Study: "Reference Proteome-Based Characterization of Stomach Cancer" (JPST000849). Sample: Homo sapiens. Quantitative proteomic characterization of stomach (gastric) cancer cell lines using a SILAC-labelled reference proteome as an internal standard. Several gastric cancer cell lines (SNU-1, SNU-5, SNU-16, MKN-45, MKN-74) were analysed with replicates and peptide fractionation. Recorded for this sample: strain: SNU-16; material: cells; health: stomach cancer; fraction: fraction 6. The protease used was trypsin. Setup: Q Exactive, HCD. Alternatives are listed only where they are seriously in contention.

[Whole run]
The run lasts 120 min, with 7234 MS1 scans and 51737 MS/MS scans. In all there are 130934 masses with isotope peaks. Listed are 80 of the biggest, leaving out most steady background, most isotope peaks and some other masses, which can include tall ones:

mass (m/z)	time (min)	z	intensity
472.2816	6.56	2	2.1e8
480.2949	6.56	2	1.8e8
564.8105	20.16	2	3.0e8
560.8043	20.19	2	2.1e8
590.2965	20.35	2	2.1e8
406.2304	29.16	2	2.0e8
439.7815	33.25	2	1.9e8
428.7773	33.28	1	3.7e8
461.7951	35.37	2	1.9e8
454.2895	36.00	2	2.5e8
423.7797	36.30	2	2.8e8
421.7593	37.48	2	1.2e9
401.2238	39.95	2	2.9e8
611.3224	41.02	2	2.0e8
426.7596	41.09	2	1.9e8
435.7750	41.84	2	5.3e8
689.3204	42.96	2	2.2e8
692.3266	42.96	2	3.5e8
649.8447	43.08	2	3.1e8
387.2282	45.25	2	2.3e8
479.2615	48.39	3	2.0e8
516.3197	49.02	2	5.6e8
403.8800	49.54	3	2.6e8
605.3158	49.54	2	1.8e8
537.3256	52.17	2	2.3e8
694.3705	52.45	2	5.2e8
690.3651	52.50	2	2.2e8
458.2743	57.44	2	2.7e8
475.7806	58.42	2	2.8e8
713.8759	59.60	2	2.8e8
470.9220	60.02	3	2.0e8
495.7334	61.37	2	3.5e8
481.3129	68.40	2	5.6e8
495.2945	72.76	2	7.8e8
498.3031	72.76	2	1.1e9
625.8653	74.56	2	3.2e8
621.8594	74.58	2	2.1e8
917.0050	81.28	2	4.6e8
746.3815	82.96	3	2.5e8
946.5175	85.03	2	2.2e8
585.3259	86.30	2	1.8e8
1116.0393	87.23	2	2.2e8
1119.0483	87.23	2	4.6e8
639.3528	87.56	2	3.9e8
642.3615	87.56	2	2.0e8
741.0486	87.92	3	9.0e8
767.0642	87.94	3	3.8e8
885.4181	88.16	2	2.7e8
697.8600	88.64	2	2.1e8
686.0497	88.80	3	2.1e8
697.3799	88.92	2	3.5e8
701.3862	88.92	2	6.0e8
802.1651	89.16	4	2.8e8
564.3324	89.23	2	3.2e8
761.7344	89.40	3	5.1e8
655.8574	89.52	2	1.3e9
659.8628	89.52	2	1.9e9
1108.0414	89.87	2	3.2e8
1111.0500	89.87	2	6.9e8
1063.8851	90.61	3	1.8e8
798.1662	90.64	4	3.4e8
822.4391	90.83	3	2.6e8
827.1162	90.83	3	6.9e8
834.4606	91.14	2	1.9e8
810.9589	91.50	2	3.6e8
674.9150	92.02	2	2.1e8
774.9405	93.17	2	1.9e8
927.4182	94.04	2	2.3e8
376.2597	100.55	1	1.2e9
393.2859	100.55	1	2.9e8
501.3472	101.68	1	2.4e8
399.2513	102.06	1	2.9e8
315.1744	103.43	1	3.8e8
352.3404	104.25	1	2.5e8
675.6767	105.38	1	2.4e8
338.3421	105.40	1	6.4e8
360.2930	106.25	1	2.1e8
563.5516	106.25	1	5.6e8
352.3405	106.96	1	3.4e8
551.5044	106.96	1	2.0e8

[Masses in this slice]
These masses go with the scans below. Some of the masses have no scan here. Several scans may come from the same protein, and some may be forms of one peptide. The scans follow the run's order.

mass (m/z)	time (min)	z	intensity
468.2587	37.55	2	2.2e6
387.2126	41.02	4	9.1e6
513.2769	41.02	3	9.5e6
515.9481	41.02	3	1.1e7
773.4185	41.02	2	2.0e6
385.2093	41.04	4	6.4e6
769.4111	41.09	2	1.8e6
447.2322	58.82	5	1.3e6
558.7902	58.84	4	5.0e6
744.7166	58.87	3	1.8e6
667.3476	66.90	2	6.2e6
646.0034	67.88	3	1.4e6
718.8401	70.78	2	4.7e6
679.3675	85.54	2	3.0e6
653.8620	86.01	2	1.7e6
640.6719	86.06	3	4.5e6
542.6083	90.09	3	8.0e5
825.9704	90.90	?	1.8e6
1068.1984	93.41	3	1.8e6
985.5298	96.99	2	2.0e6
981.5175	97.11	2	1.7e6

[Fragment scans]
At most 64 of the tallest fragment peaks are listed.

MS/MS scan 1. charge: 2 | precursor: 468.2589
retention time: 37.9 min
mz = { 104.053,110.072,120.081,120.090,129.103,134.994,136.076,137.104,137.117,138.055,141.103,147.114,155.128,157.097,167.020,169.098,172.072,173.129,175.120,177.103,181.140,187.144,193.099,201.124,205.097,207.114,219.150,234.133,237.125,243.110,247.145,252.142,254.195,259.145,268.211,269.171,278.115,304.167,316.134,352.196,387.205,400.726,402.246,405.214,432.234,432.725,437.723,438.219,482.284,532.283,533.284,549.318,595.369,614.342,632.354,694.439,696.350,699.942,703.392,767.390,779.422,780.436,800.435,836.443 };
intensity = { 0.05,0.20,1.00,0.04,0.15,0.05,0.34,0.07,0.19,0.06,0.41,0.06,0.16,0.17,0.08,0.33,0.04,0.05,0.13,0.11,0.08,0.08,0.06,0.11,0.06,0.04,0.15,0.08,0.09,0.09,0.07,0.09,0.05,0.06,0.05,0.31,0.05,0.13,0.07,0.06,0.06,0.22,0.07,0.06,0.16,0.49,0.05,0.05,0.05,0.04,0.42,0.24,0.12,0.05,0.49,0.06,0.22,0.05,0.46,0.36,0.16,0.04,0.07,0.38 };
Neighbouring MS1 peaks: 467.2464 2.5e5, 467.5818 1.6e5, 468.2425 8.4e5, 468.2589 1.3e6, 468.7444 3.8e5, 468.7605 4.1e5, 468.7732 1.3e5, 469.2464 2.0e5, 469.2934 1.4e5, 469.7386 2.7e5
Assigned peaks: {"y1 +K(+8.01)": 155.128, "y2 +N": 269.171, "y3 +Y": 432.234, "y4 +T": 533.284, "y5 +V": 632.354, "y6 +F": 779.422, "y7 +G": 836.443, "b2 +VG": 157.097, "b3 +F": 304.167, "y1-H2O": 137.117, "y2-NH3": 252.142, "y5-H2O": 614.342, "a2": 129.103, "int(VT-CO)": 173.129, "int(GF-CO)": 177.103, "int(VT)": 201.124, "int(GF)": 205.097, "int(FV-CO)": 219.150, "int(FV)": 247.145, "int(YN)": 278.115, "int(GFVT)": 405.214, "imm. F": 120.081, "imm. Y": 136.076}
Putative peptide: VGFVTYNK(+8.01) (0.99)

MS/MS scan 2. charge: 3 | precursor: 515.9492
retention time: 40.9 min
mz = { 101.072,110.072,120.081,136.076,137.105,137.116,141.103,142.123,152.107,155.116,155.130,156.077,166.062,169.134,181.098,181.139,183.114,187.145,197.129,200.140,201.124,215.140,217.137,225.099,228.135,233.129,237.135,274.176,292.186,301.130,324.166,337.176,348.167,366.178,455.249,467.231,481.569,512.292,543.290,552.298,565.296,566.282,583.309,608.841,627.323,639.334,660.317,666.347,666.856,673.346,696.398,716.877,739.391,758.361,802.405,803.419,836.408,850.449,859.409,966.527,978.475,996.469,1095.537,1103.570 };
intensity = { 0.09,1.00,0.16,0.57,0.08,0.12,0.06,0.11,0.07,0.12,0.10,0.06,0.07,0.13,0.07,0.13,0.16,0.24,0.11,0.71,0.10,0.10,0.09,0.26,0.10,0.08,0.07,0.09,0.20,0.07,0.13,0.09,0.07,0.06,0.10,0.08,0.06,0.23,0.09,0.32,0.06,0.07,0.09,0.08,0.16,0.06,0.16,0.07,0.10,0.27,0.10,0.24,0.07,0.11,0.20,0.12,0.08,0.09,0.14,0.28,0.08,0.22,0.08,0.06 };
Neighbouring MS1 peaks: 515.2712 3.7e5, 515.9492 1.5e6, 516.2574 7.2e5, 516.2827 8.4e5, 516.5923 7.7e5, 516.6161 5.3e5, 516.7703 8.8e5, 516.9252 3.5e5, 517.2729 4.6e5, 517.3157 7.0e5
Assigned peaks: {"y1 +K(+8.01)": 155.130, "y2 +H": 292.186, "y3 +Y": 455.249, "y4 +Q": 583.309, "y5 +L": 696.398, "y8 +GNV": 966.527, "y9 +H": 1103.570, "y9^2": 552.298, "y10^2 +I": 608.841, "y11^2 +D": 666.347, "y12^2 +T": 716.877, "b2 +LT": 215.140, "b8": 850.449, "y1-H2O": 137.116, "y2-H2O": 274.176, "y4-H2O": 565.296, "y4-NH3": 566.282, "b2-H2O": 197.129, "a2": 187.145, "int(YH)": 301.130, "int(DIH)": 366.178, "imm. Q": 101.072, "imm. H": 110.072, "imm. Y": 136.076}
Putative peptide: LTDIHGNVLQYHK(+8.01) (0.99)

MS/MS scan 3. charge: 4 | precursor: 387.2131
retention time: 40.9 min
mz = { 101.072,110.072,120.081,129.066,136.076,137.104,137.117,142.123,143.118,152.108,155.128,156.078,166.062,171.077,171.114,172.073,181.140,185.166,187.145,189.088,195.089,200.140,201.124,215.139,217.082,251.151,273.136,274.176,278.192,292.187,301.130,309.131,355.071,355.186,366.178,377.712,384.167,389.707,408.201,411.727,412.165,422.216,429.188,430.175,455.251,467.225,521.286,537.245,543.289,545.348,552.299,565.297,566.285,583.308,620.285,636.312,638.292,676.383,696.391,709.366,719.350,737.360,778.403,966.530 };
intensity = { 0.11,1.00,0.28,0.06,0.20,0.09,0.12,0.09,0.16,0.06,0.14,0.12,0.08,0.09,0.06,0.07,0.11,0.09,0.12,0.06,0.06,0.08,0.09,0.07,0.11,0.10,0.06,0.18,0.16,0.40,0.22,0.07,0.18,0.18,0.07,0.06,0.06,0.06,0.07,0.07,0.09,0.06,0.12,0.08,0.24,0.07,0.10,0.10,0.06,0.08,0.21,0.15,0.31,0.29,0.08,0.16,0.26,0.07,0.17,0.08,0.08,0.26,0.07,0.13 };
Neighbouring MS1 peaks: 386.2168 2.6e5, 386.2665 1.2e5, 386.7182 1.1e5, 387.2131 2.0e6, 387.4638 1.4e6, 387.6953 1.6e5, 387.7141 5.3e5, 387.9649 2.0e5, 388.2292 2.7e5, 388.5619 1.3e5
The same neutral mass as scan 2, in a different charge state and at about the same time. Recurring here: scan 2's b2, y1, y2, y3, y4, y5, y8 and y9^2.
Assigned peaks: {"y1 +K(+8.01)": 155.128, "y2 +H": 292.187, "y3 +Y": 455.251, "y4 +Q": 583.308, "y5 +L": 696.391, "y8 +GNV": 966.530, "y9^2 +H": 552.299, "b2 +LT": 215.139, "y1-H2O": 137.117, "y2-H2O": 274.176, "y4-H2O": 565.297, "y4-NH3": 566.285, "a2": 187.145, "int(HGN)": 309.131, "int(DIH)": 366.178, "int(HGNV)": 408.201, "int(IHGN)": 422.216, "int(QYH)": 429.188, "int(TDIH)": 467.225, "imm. Q": 101.072, "imm. H": 110.072, "imm. Y": 136.076}
Putative peptide: LTDIHGNVLQYHK(+8.01) (0.99)

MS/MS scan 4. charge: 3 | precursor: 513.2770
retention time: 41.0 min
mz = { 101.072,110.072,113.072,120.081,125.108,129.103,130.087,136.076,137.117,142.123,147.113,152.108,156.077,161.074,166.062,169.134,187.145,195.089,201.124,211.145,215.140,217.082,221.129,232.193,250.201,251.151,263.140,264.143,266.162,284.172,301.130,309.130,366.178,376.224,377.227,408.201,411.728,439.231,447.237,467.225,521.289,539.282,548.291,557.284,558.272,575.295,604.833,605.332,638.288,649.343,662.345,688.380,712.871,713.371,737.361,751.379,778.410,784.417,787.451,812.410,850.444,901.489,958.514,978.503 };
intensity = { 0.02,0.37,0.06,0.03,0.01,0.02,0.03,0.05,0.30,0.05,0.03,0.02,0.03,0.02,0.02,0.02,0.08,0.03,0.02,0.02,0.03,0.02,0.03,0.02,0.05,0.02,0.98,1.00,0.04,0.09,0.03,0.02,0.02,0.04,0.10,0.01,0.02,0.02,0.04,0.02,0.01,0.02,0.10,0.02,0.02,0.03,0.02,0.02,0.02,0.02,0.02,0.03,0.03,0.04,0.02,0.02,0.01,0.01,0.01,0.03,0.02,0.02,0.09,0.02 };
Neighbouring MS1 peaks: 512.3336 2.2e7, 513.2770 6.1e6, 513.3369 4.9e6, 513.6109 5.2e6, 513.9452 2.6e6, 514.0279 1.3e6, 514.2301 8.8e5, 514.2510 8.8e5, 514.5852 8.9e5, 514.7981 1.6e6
Compared with scan 3, this peptide measures about 8.01 Da lighter. The peaks in common include scan 3's b2. Moved by the same mass: that scan's y1 to 147.113, y2 to 284.172, y3 to 447.237, y4 to 575.295, y5 to 688.380.
Assigned peaks: {"y1 +K": 147.113, "y2 +H": 284.172, "y3 +Y": 447.237, "y4 +Q": 575.295, "y5 +L": 688.380, "y6 +V": 787.451, "y7 +N": 901.489, "y8 +G": 958.514, "y9^2 +H": 548.291, "y10^2 +I": 604.833, "y11^2 +D": 662.345, "y12^2 +T": 712.871, "b2 +LT": 215.140, "b7": 751.379, "b8 +V": 850.444, "y1-H2O": 129.103, "y1-NH3": 130.087, "y2-H2O": 266.162, "y4-H2O": 557.284, "y4-NH3": 558.272, "a2": 187.145, "int(HGN)": 309.130, "int(DIH)": 366.178, "int(HGNV)": 408.201, "int(TDIH)": 467.225, "imm. Q": 101.072, "imm. H": 110.072, "imm. Y": 136.076, "y10^2+i": 605.332, "y12^2+i": 713.371}
Putative peptide: LTDIHGNVLQYHK (0.99)

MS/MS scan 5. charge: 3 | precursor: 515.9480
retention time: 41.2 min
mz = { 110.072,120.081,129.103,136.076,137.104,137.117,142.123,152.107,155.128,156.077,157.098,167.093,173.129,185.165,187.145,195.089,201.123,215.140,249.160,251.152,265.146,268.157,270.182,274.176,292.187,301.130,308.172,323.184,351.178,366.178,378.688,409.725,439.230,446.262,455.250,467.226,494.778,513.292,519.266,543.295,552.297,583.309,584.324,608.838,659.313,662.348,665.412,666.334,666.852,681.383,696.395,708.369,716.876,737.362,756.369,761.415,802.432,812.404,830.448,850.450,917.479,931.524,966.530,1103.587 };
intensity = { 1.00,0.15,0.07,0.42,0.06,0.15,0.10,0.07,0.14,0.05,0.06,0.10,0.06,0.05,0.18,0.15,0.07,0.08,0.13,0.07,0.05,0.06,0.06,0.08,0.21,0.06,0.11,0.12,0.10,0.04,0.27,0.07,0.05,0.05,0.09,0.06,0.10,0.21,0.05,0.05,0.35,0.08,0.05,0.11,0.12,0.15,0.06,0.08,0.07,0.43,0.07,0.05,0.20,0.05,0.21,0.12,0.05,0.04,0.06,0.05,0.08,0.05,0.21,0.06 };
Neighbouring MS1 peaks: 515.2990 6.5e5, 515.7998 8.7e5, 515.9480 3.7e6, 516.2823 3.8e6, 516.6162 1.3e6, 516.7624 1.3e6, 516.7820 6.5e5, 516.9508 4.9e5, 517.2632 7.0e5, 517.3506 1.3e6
The same neutral mass as scan 3, in a different charge state and at about the same time. Recurring here: that scan's b2, y1, y2, y3, y4, y5, y8 and y9^2.
Assigned peaks: {"y1 +K(+8.01)": 155.128, "y2 +H": 292.187, "y3 +Y": 455.250, "y4 +Q": 583.309, "y5 +L": 696.395, "y8 +GNV": 966.530, "y9 +H": 1103.587, "y9^2": 552.297, "y10^2 +I": 608.838, "y12^2 +TD": 716.876, "b2 +LT": 215.140, "b8": 850.450, "y1-H2O": 137.117, "y2-H2O": 274.176, "y12-NH3^2": 708.369, "a2": 187.145, "int(HG-CO)": 167.093, "int(HG)": 195.089, "int(IH)": 251.152, "int(YH)": 301.130, "int(IHG)": 308.172, "int(DIH)": 366.178, "int(TDIH)": 467.226, "imm. H": 110.072, "imm. Y": 136.076}
Putative peptide: LTDIHGNVLQYHK(+8.01) (0.99)

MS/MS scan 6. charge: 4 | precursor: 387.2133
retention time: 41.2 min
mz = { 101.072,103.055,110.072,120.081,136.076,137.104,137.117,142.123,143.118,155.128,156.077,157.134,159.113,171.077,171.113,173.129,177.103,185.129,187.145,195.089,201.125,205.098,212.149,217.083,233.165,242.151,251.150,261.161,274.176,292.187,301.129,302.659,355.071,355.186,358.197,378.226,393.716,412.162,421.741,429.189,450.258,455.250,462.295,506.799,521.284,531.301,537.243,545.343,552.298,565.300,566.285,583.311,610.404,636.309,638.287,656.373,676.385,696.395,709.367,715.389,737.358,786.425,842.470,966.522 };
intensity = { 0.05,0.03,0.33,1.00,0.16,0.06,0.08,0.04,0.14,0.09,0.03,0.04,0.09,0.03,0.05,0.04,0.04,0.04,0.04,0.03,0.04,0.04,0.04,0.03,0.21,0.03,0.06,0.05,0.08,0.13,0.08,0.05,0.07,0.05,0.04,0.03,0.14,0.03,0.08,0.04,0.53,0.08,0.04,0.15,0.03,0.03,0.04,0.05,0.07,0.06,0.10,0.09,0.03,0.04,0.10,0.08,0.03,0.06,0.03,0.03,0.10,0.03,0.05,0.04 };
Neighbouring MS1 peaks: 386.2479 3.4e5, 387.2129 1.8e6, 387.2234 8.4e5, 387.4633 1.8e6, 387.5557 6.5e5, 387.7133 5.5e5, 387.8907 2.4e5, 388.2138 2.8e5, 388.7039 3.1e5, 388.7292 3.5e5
The same precursor as scan 3 and at about the same time. Shared peaks include that scan's y1, y2, y3, y4, y5, y8 and y9^2.
Assigned peaks: {"y1 +K(+8.01)": 155.128, "y2 +H": 292.187, "y3 +Y": 455.250, "y4 +Q": 583.311, "y5 +L": 696.395, "y8 +GNV": 966.522, "y9^2 +H": 552.298, "y1-H2O": 137.117, "y2-H2O": 274.176, "y4-H2O": 565.300, "y4-NH3": 566.285, "a2": 187.145, "int(QYH)": 429.189, "imm. Q": 101.072, "imm. H": 110.072, "imm. Y": 136.076}
Putative peptide: LTDIHGNVLQYHK(+8.01) (0.99)

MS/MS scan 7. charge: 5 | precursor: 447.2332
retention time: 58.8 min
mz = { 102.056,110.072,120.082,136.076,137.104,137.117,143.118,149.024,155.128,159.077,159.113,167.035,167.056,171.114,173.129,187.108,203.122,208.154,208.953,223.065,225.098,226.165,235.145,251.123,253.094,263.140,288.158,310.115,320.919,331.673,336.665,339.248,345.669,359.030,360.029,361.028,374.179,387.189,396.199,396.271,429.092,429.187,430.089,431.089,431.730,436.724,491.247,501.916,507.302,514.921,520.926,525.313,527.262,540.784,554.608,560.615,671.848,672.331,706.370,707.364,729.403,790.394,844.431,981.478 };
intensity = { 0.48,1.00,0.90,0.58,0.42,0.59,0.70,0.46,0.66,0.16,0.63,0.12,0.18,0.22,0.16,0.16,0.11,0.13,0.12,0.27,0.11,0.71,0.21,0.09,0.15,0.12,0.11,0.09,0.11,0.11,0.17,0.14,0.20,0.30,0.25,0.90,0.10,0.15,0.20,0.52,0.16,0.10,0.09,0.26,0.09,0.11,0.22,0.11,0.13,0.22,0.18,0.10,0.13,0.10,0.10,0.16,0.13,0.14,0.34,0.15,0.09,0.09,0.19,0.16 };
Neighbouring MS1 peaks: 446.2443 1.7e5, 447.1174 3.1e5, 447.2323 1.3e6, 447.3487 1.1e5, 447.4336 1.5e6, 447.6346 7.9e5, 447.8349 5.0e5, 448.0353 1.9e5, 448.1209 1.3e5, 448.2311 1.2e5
Assigned peaks: {"y1 +K(+8.01)": 155.128, "y2 +A": 226.165, "y3 +L": 339.248, "y4 +G": 396.271, "y5 +E": 525.313, "y7 +GF": 729.403, "y8 +D": 844.431, "y9 +H": 981.478, "y9^2": 491.247, "y10^2 +V": 540.784, "y12^2 +YV": 671.848, "b2 +TG": 159.077, "b7^2": 345.669, "b8^2 +T": 396.199, "b10^2 +VY": 527.262, "b14^3": 501.916, "b15^3 +G": 520.926, "y1-H2O": 137.117, "y2-H2O": 208.154, "y5-H2O": 507.302, "b7-H2O": 672.331, "b7-H2O^2": 336.665, "b8-H2O^2": 387.189, "b9-H2O^2": 436.724, "int(GI-CO)": 143.118, "int(GI)": 171.114, "int(SH)": 225.098, "int(VY-CO)": 235.145, "int(HD)": 253.094, "int(VY)": 263.140, "int(HDG)": 310.115, "imm. E": 102.056, "imm. H": 110.072, "imm. F": 120.082, "imm. Y": 136.076}
Putative peptide: TGISHGHTVYVVHDGFEGLAK(+8.01) (0.99)

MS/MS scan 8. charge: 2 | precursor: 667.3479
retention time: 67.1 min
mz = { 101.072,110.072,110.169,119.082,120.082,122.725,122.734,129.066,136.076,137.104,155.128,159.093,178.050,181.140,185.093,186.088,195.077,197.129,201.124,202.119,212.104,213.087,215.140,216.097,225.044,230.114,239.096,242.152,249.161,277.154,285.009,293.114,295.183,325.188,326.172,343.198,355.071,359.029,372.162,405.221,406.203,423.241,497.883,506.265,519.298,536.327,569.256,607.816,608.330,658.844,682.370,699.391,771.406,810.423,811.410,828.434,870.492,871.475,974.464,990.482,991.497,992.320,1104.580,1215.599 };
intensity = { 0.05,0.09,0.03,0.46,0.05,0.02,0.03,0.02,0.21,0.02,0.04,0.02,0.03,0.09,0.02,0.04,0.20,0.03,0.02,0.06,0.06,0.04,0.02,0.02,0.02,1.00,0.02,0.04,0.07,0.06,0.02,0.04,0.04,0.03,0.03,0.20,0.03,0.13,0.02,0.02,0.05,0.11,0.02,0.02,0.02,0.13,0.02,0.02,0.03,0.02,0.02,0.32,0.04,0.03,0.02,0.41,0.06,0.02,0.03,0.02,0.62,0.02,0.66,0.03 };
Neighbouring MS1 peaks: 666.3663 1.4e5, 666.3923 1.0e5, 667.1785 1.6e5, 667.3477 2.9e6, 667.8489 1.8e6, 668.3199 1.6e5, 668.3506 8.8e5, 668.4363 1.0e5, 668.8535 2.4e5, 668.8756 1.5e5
Assigned peaks: {"y1 +R(+6.02)": 181.140, "y2 +N": 295.183, "y3 +Q": 423.241, "y4 +L": 536.327, "y5 +Y": 699.391, "y6 +E": 828.434, "y7 +Y": 991.497, "y8 +L": 1104.580, "b2 +TQ": 230.114, "b3 +L": 343.198, "b4 +Y": 506.265, "y4-NH3": 519.298, "y5-NH3": 682.370, "y6-H2O": 810.423, "y6-NH3": 811.410, "y6-NH3^2": 406.203, "y7-NH3": 974.464, "y9-H2O^2": 607.816, "b2-H2O": 212.104, "b2-NH3": 213.087, "b3-H2O": 325.188, "b3-NH3": 326.172, "a2": 202.119, "int(QL)": 242.152, "int(LY-CO)": 249.161, "int(LY)": 277.154, "int(YE)": 293.114, "imm. Q": 101.072, "imm. Y": 136.076}
Putative peptide: TQLYEYLQNR(+6.02) (0.99)

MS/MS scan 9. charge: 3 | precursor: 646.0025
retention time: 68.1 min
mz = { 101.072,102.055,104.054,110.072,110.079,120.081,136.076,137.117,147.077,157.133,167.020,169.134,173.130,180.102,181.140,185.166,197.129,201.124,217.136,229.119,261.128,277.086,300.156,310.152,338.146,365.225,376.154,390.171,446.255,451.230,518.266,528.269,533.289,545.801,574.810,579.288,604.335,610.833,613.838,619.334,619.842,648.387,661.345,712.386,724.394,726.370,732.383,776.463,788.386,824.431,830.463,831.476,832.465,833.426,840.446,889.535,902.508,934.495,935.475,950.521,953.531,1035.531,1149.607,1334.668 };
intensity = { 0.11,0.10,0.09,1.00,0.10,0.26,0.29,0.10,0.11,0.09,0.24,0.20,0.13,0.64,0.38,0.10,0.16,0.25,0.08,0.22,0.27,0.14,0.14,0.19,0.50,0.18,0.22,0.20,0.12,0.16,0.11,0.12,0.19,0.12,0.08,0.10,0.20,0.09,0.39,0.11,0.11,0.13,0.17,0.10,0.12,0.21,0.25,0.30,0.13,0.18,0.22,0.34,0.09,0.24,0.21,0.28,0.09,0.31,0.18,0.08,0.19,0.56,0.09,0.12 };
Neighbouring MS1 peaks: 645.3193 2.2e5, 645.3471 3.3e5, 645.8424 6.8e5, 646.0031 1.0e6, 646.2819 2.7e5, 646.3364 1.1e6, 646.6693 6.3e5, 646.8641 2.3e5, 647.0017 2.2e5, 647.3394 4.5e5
Assigned peaks: {"y1 +R(+6.02)": 181.140, "y3 +HQ": 446.255, "y4 +S": 533.289, "y5 +Q": 661.345, "y6 +A": 732.383, "y7 +T": 833.426, "y8 +T": 934.495, "y9 +T": 1035.531, "y9^2": 518.266, "y10^2 +I": 574.810, "y12 +DA": 1334.668, "y13^2 +I": 724.394, "b2 +IM(+15.99)": 261.128, "b3 +E": 390.171, "b7": 788.386, "b2-CH4SO": 197.129, "int(IDA)": 300.156, "int(M(+15.99)EV)": 376.154, "imm. Q": 101.072, "imm. E": 102.055, "imm. M": 104.054, "imm. H": 110.072}
Putative peptide: IM(+15.99)EVIDAITTTAQSHQR(+6.02) (0.99)

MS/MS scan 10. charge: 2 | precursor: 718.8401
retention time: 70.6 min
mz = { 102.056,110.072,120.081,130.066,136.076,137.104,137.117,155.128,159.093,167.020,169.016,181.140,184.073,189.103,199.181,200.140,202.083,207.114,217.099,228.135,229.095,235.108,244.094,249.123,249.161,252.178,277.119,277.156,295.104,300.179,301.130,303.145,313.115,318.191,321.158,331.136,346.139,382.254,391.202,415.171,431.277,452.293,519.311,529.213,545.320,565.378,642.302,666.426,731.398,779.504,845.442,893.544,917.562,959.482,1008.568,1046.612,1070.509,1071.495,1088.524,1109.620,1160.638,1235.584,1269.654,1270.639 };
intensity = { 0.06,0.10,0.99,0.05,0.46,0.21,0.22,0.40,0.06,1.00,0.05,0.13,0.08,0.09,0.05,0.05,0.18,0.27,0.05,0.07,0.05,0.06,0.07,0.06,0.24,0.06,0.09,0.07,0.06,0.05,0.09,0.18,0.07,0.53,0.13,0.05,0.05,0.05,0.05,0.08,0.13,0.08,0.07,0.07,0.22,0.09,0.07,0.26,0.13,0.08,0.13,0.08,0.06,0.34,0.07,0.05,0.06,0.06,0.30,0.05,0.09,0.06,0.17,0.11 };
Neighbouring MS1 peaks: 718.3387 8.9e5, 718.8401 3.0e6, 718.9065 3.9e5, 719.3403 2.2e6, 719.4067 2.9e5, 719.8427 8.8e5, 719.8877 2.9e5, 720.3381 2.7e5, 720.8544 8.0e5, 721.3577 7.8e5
Assigned peaks: {"y1 +K(+8.01)": 155.128, "y2 +Y": 318.191, "y3 +I": 431.277, "y4 +N": 545.320, "y5 +W": 731.398, "y6 +N": 845.442, "y7 +N": 959.482, "y8 +E": 1088.524, "y9 +F": 1235.584, "b3 +GGS": 202.083, "y1-H2O": 137.117, "y2-H2O": 300.179, "y8-H2O": 1070.509, "y8-NH3": 1071.495, "b3-H2O": 184.073, "b4-H2O": 331.136, "int(NI-CO)": 200.140, "int(SF-CO)": 207.114, "int(SF-H2O)": 217.099, "int(NI)": 228.135, "int(NN)": 229.095, "int(SF)": 235.108, "int(EN)": 244.094, "int(FE-CO)": 249.123, "int(IY-CO)": 249.161, "int(FE)": 277.119, "int(IY)": 277.156, "int(NW)": 301.130, "int(NNW)": 415.171, "int(NNWN)": 529.213, "imm. E": 102.056, "imm. F": 120.081, "imm. Y": 136.076, "imm. W": 159.093}
Putative peptide: GGSFENNWNIYK(+8.01) (0.99)

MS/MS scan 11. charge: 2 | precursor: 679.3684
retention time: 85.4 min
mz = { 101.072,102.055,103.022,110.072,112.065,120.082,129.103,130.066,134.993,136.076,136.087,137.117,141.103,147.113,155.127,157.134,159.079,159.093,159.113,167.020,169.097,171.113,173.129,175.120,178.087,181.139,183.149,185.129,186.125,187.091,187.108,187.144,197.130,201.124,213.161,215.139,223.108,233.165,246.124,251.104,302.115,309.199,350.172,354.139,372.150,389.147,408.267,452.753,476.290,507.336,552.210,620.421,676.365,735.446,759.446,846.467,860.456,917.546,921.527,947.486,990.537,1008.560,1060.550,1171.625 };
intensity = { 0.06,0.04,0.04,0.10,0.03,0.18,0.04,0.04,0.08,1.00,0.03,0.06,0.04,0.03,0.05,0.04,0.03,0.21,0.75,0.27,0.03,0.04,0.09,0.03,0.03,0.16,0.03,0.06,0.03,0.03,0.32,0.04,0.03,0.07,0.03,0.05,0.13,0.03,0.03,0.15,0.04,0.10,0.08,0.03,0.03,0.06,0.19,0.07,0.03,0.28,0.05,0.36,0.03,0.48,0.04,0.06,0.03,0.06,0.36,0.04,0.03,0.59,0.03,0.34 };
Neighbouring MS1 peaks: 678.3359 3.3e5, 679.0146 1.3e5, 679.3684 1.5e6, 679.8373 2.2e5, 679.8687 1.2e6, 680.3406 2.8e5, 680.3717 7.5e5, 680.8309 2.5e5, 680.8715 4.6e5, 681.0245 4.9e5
Assigned peaks: {"y1 +R(+6.02)": 181.139, "y2 +Q": 309.199, "y3 +V": 408.267, "y4 +V": 507.336, "y5 +I": 620.421, "y6 +D": 735.446, "y7 +W": 921.527, "y8 +S": 1008.560, "y9 +Y": 1171.625, "b2 +SV": 187.108, "b3 +Y": 350.172, "y7-NH3^2": 452.753, "b2-H2O": 169.097, "a2": 159.113, "int(IV)": 213.161, "int(YS-CO)": 223.108, "int(YS)": 251.104, "int(WD)": 302.115, "int(SWD)": 389.147, "int(YSWD)": 552.210, "imm. Q": 101.072, "imm. Y": 136.076, "imm. W": 159.093}
Putative peptide: SVYSWDIVVQR(+6.02) (0.99)

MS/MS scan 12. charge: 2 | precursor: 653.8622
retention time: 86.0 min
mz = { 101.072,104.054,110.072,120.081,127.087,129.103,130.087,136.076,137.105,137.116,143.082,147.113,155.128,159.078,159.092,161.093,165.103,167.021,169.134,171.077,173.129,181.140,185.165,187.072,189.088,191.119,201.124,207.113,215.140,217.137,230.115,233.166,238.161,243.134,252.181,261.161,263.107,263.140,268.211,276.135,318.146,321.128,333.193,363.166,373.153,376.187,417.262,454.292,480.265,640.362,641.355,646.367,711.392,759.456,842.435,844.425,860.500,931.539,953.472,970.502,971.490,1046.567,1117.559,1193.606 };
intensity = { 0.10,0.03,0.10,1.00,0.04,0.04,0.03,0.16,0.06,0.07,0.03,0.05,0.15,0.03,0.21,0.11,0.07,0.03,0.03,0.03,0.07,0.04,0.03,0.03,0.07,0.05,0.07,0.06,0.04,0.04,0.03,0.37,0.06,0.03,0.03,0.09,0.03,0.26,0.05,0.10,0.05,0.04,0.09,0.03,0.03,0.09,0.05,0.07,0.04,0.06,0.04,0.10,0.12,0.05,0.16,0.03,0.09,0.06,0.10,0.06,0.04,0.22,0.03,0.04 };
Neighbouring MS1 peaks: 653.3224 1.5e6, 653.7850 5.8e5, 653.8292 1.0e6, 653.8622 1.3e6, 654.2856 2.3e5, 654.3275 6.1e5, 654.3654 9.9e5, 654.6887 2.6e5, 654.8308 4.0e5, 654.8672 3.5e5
Assigned peaks: {"y1 +K(+8.01)": 155.128, "y3 +YV": 417.262, "y5 +TQ": 646.367, "y6 +L": 759.456, "y7 +T": 860.500, "y8 +A": 931.539, "y9 +D": 1046.567, "b2 +LF": 261.161, "b3 +D": 376.187, "y1-H2O": 137.116, "a2": 233.166, "int(DA-CO)": 159.078, "int(DA)": 187.072, "int(TL)": 215.140, "int(TQ)": 230.115, "int(YV)": 263.140, "imm. Q": 101.072, "imm. F": 120.081, "imm. Y": 136.076}
Putative peptide: LFDATLTQYVK(+8.01) (0.99)

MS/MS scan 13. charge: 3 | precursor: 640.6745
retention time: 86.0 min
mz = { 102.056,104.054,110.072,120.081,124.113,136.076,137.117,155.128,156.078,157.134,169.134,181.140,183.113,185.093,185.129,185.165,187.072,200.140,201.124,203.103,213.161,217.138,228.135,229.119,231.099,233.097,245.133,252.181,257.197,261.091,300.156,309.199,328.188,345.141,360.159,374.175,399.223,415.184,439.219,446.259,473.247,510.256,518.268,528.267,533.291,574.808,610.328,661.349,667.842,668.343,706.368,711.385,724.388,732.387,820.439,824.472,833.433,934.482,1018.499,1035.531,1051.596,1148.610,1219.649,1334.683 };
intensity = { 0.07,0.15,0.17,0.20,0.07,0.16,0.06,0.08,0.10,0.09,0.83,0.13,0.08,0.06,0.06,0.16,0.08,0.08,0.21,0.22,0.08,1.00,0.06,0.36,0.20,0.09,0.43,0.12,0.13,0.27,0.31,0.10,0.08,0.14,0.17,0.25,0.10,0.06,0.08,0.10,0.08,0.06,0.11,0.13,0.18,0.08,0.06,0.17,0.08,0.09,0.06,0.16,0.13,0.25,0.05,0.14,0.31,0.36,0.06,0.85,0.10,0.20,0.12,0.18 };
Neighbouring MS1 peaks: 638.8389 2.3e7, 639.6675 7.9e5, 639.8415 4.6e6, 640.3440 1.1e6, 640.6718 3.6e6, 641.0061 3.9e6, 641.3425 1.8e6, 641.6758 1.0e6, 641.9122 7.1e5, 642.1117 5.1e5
Relative to scan 9, this peptide measures about 15.98 Da lighter. The peaks in common include scan 9's y6, y7, y8, y9, y9^2, y10^2, y12 and y13^2.
Assigned peaks: {"y1 +R(+6.02)": 181.140, "y2 +Q": 309.199, "y3 +H": 446.259, "y4 +S": 533.291, "y5 +Q": 661.349, "y6 +A": 732.387, "y7 +T": 833.433, "y8 +T": 934.482, "y9 +T": 1035.531, "y9^2": 518.268, "y10 +I": 1148.610, "y10^2": 574.808, "y11 +A": 1219.649, "y11^2": 610.328, "y12 +D": 1334.683, "y12^2": 667.842, "y13^2 +I": 724.388, "b2 +IM": 245.133, "b3 +E": 374.175, "b4 +V": 473.247, "y9-NH3": 1018.499, "a2": 217.138, "int(AI-CO)": 157.134, "int(TT-H2O)": 185.093, "int(AI)": 185.129, "int(VI-CO)": 185.165, "int(DA)": 187.072, "int(EV-CO)": 201.124, "int(TT)": 203.103, "int(VI)": 213.161, "int(EV)": 229.119, "int(ME-CO)": 233.097, "int(ME)": 261.091, "int(IDA)": 300.156, "int(VID)": 328.188, "int(MEV)": 360.159, "int(VIDA)": 399.223, "imm. E": 102.056, "imm. M": 104.054, "imm. H": 110.072, "y12^2+i": 668.343}
Putative peptide: IMEVIDAITTTAQSHQR(+6.02) (0.99)

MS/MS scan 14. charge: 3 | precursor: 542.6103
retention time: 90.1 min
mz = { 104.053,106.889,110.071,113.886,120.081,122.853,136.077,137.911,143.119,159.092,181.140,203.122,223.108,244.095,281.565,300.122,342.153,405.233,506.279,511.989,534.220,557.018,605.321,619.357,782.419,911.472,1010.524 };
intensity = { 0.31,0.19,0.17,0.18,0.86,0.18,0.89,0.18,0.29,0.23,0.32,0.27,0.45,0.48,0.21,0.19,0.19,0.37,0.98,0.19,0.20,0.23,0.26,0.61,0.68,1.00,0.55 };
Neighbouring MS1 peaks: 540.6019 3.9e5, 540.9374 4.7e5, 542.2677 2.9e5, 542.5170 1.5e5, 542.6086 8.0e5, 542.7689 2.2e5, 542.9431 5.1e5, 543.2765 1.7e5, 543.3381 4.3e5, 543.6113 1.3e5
Assigned peaks: {"y1 +R(+6.02)": 181.140, "y3 +HS": 405.233, "y3^2": 203.122, "y4 +T": 506.279, "y5 +I": 619.357, "y6 +Y": 782.419, "y7 +E": 911.472, "y8 +V": 1010.524, "int(NE)": 244.095, "imm. M": 104.053, "imm. H": 110.071, "imm. Y": 136.077}
Putative peptide: AGLNEMVEYITHSR(+6.02) (0.99)

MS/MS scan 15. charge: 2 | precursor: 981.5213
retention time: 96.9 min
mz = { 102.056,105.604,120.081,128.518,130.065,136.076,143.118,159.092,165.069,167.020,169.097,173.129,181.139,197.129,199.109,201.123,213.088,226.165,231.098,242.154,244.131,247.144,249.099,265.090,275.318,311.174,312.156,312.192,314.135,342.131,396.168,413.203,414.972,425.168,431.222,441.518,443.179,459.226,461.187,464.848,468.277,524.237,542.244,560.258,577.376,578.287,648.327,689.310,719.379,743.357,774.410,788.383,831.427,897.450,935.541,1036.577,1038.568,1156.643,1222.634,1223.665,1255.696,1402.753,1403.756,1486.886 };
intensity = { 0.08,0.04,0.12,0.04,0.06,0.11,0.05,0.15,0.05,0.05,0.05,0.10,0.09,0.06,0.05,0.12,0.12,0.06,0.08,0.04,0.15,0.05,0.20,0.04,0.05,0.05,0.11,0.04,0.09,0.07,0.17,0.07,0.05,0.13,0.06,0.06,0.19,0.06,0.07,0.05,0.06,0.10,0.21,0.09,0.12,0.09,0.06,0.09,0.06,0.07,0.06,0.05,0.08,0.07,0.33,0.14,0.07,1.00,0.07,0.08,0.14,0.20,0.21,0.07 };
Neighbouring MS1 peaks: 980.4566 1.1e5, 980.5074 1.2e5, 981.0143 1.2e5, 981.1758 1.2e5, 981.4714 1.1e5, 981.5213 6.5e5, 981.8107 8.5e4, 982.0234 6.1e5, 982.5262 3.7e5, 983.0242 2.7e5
Assigned peaks: {"y6": 648.327, "y7 +A": 719.379, "y11": 1156.643, "y12 +V": 1255.696, "y13 +F": 1402.753, "b2 +ET": 231.098, "b4 +ET": 461.187, "b5 +V": 560.258, "b2-H2O": 213.088, "b3-H2O": 342.131, "b4-H2O": 443.179, "b5-H2O": 542.244, "b6-H2O": 689.310, "b7-H2O": 788.383, "a1": 102.056, "imm. F": 120.081, "y13+i": 1403.756}
Putative peptide: ETETVFVPVIQAGMEALK (0.90)

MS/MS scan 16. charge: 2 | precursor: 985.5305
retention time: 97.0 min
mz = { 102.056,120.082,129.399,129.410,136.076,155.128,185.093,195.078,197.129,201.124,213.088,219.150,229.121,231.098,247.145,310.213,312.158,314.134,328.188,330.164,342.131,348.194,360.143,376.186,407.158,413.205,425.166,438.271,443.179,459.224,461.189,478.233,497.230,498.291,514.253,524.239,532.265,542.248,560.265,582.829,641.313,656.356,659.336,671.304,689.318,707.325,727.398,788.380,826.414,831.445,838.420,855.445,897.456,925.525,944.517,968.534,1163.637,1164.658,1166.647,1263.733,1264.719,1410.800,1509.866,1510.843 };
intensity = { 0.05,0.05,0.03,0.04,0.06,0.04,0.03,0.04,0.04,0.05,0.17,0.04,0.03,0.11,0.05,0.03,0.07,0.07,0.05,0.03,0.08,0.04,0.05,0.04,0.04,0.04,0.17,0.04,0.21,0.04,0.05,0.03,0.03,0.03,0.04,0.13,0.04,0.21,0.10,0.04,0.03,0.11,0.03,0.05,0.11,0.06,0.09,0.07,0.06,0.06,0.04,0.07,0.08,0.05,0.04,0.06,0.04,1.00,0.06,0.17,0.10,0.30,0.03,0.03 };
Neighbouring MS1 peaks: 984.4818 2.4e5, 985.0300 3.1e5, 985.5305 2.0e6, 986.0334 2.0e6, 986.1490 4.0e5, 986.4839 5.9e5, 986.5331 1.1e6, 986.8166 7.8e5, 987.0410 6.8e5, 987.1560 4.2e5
Compared with scan 15, the neutral mass is about 8.02 Da heavier. Recurring here: that scan's b2, b4 and b5. Moved by the same mass: scan 15's y6 to 656.356, y7 to 727.398, y11 to 1164.658, y12 to 1263.733, y13 to 1410.800.
Assigned peaks: {"y1 +K(+8.01)": 155.128, "y6": 656.356, "y7 +A": 727.398, "y8 +Q": 855.445, "y9 +I": 968.534, "y11 +PV": 1164.658, "y11^2": 582.829, "y12 +V": 1263.733, "y13 +F": 1410.800, "y14 +V": 1509.866, "b2 +ET": 231.098, "b3 +E": 360.143, "b4 +T": 461.189, "b5 +V": 560.265, "b6 +F": 707.325, "y8-NH3": 838.420, "b2-H2O": 213.088, "b3-H2O": 342.131, "b4-H2O": 443.179, "b5-H2O": 542.248, "b6-H2O": 689.318, "b7-H2O": 788.380, "a1": 102.056, "a5": 532.265, "int(VP)": 197.129, "int(TV)": 201.124, "int(VF-CO)": 219.150, "int(VF)": 247.145, "int(PVI)": 310.213, "int(ETV-H2O)": 312.158, "int(ETV)": 330.164, "int(TVF)": 348.194, "int(PVIQ)": 438.271, "imm. F": 120.082}
Putative peptide: ETETVFVPVIQAGMEALK(+8.01) (0.99)

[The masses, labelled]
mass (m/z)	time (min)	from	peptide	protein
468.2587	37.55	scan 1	VGFVTYNK(+8.01)	SEC24C
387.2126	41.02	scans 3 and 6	LTDIHGNVLQYHK(+8.01)	BPNT1
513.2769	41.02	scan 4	LTDIHGNVLQYHK	BPNT1
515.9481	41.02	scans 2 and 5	LTDIHGNVLQYHK(+8.01)	BPNT1
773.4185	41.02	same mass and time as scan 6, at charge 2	LTDIHGNVLQYHK(+8.01)	BPNT1
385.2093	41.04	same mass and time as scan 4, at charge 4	LTDIHGNVLQYHK	BPNT1
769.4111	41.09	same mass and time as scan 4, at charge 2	LTDIHGNVLQYHK	BPNT1
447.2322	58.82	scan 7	TGISHGHTVYVVHDGFEGLAK(+8.01)	PFKL
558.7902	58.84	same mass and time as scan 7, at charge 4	TGISHGHTVYVVHDGFEGLAK(+8.01)	PFKL
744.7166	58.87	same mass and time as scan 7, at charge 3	TGISHGHTVYVVHDGFEGLAK(+8.01)	PFKL
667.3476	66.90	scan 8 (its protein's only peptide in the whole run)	TQLYEYLQNR(+6.02)	NOP58 (rests on one peptide)
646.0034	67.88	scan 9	IM(+15.99)EVIDAITTTAQSHQR(+6.02)	PFKL
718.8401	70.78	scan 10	GGSFENNWNIYK(+8.01)	PFKL
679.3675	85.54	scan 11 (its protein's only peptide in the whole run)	SVYSWDIVVQR(+6.02)	EIF3D (rests on one peptide)
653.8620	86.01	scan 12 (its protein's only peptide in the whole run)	LFDATLTQYVK(+8.01)	TTC38 (rests on one peptide)
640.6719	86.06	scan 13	IMEVIDAITTTAQSHQR(+6.02)	PFKL
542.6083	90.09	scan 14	AGLNEMVEYITHSR(+6.02)	PPP2R5D
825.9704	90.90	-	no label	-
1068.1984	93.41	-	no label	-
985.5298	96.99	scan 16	ETETVFVPVIQAGMEALK(+8.01)	SEC24C
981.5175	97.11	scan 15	ETETVFVPVIQAGMEALK	SEC24C

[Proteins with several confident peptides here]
- Scans 1, 15 and 16: 2 peptides of Protein transport protein Sec24C (SEC24C, P53992). These scans cover residues 547-554 and 614-631 of its 1094 residues.
- Scans 7, 9, 10 and 13: 3 peptides of ATP-dependent 6-phosphofructokinase, liver type (PFKL, P17858). These scans cover residues 185-201, 375-386 and 424-444 of its 780 residues.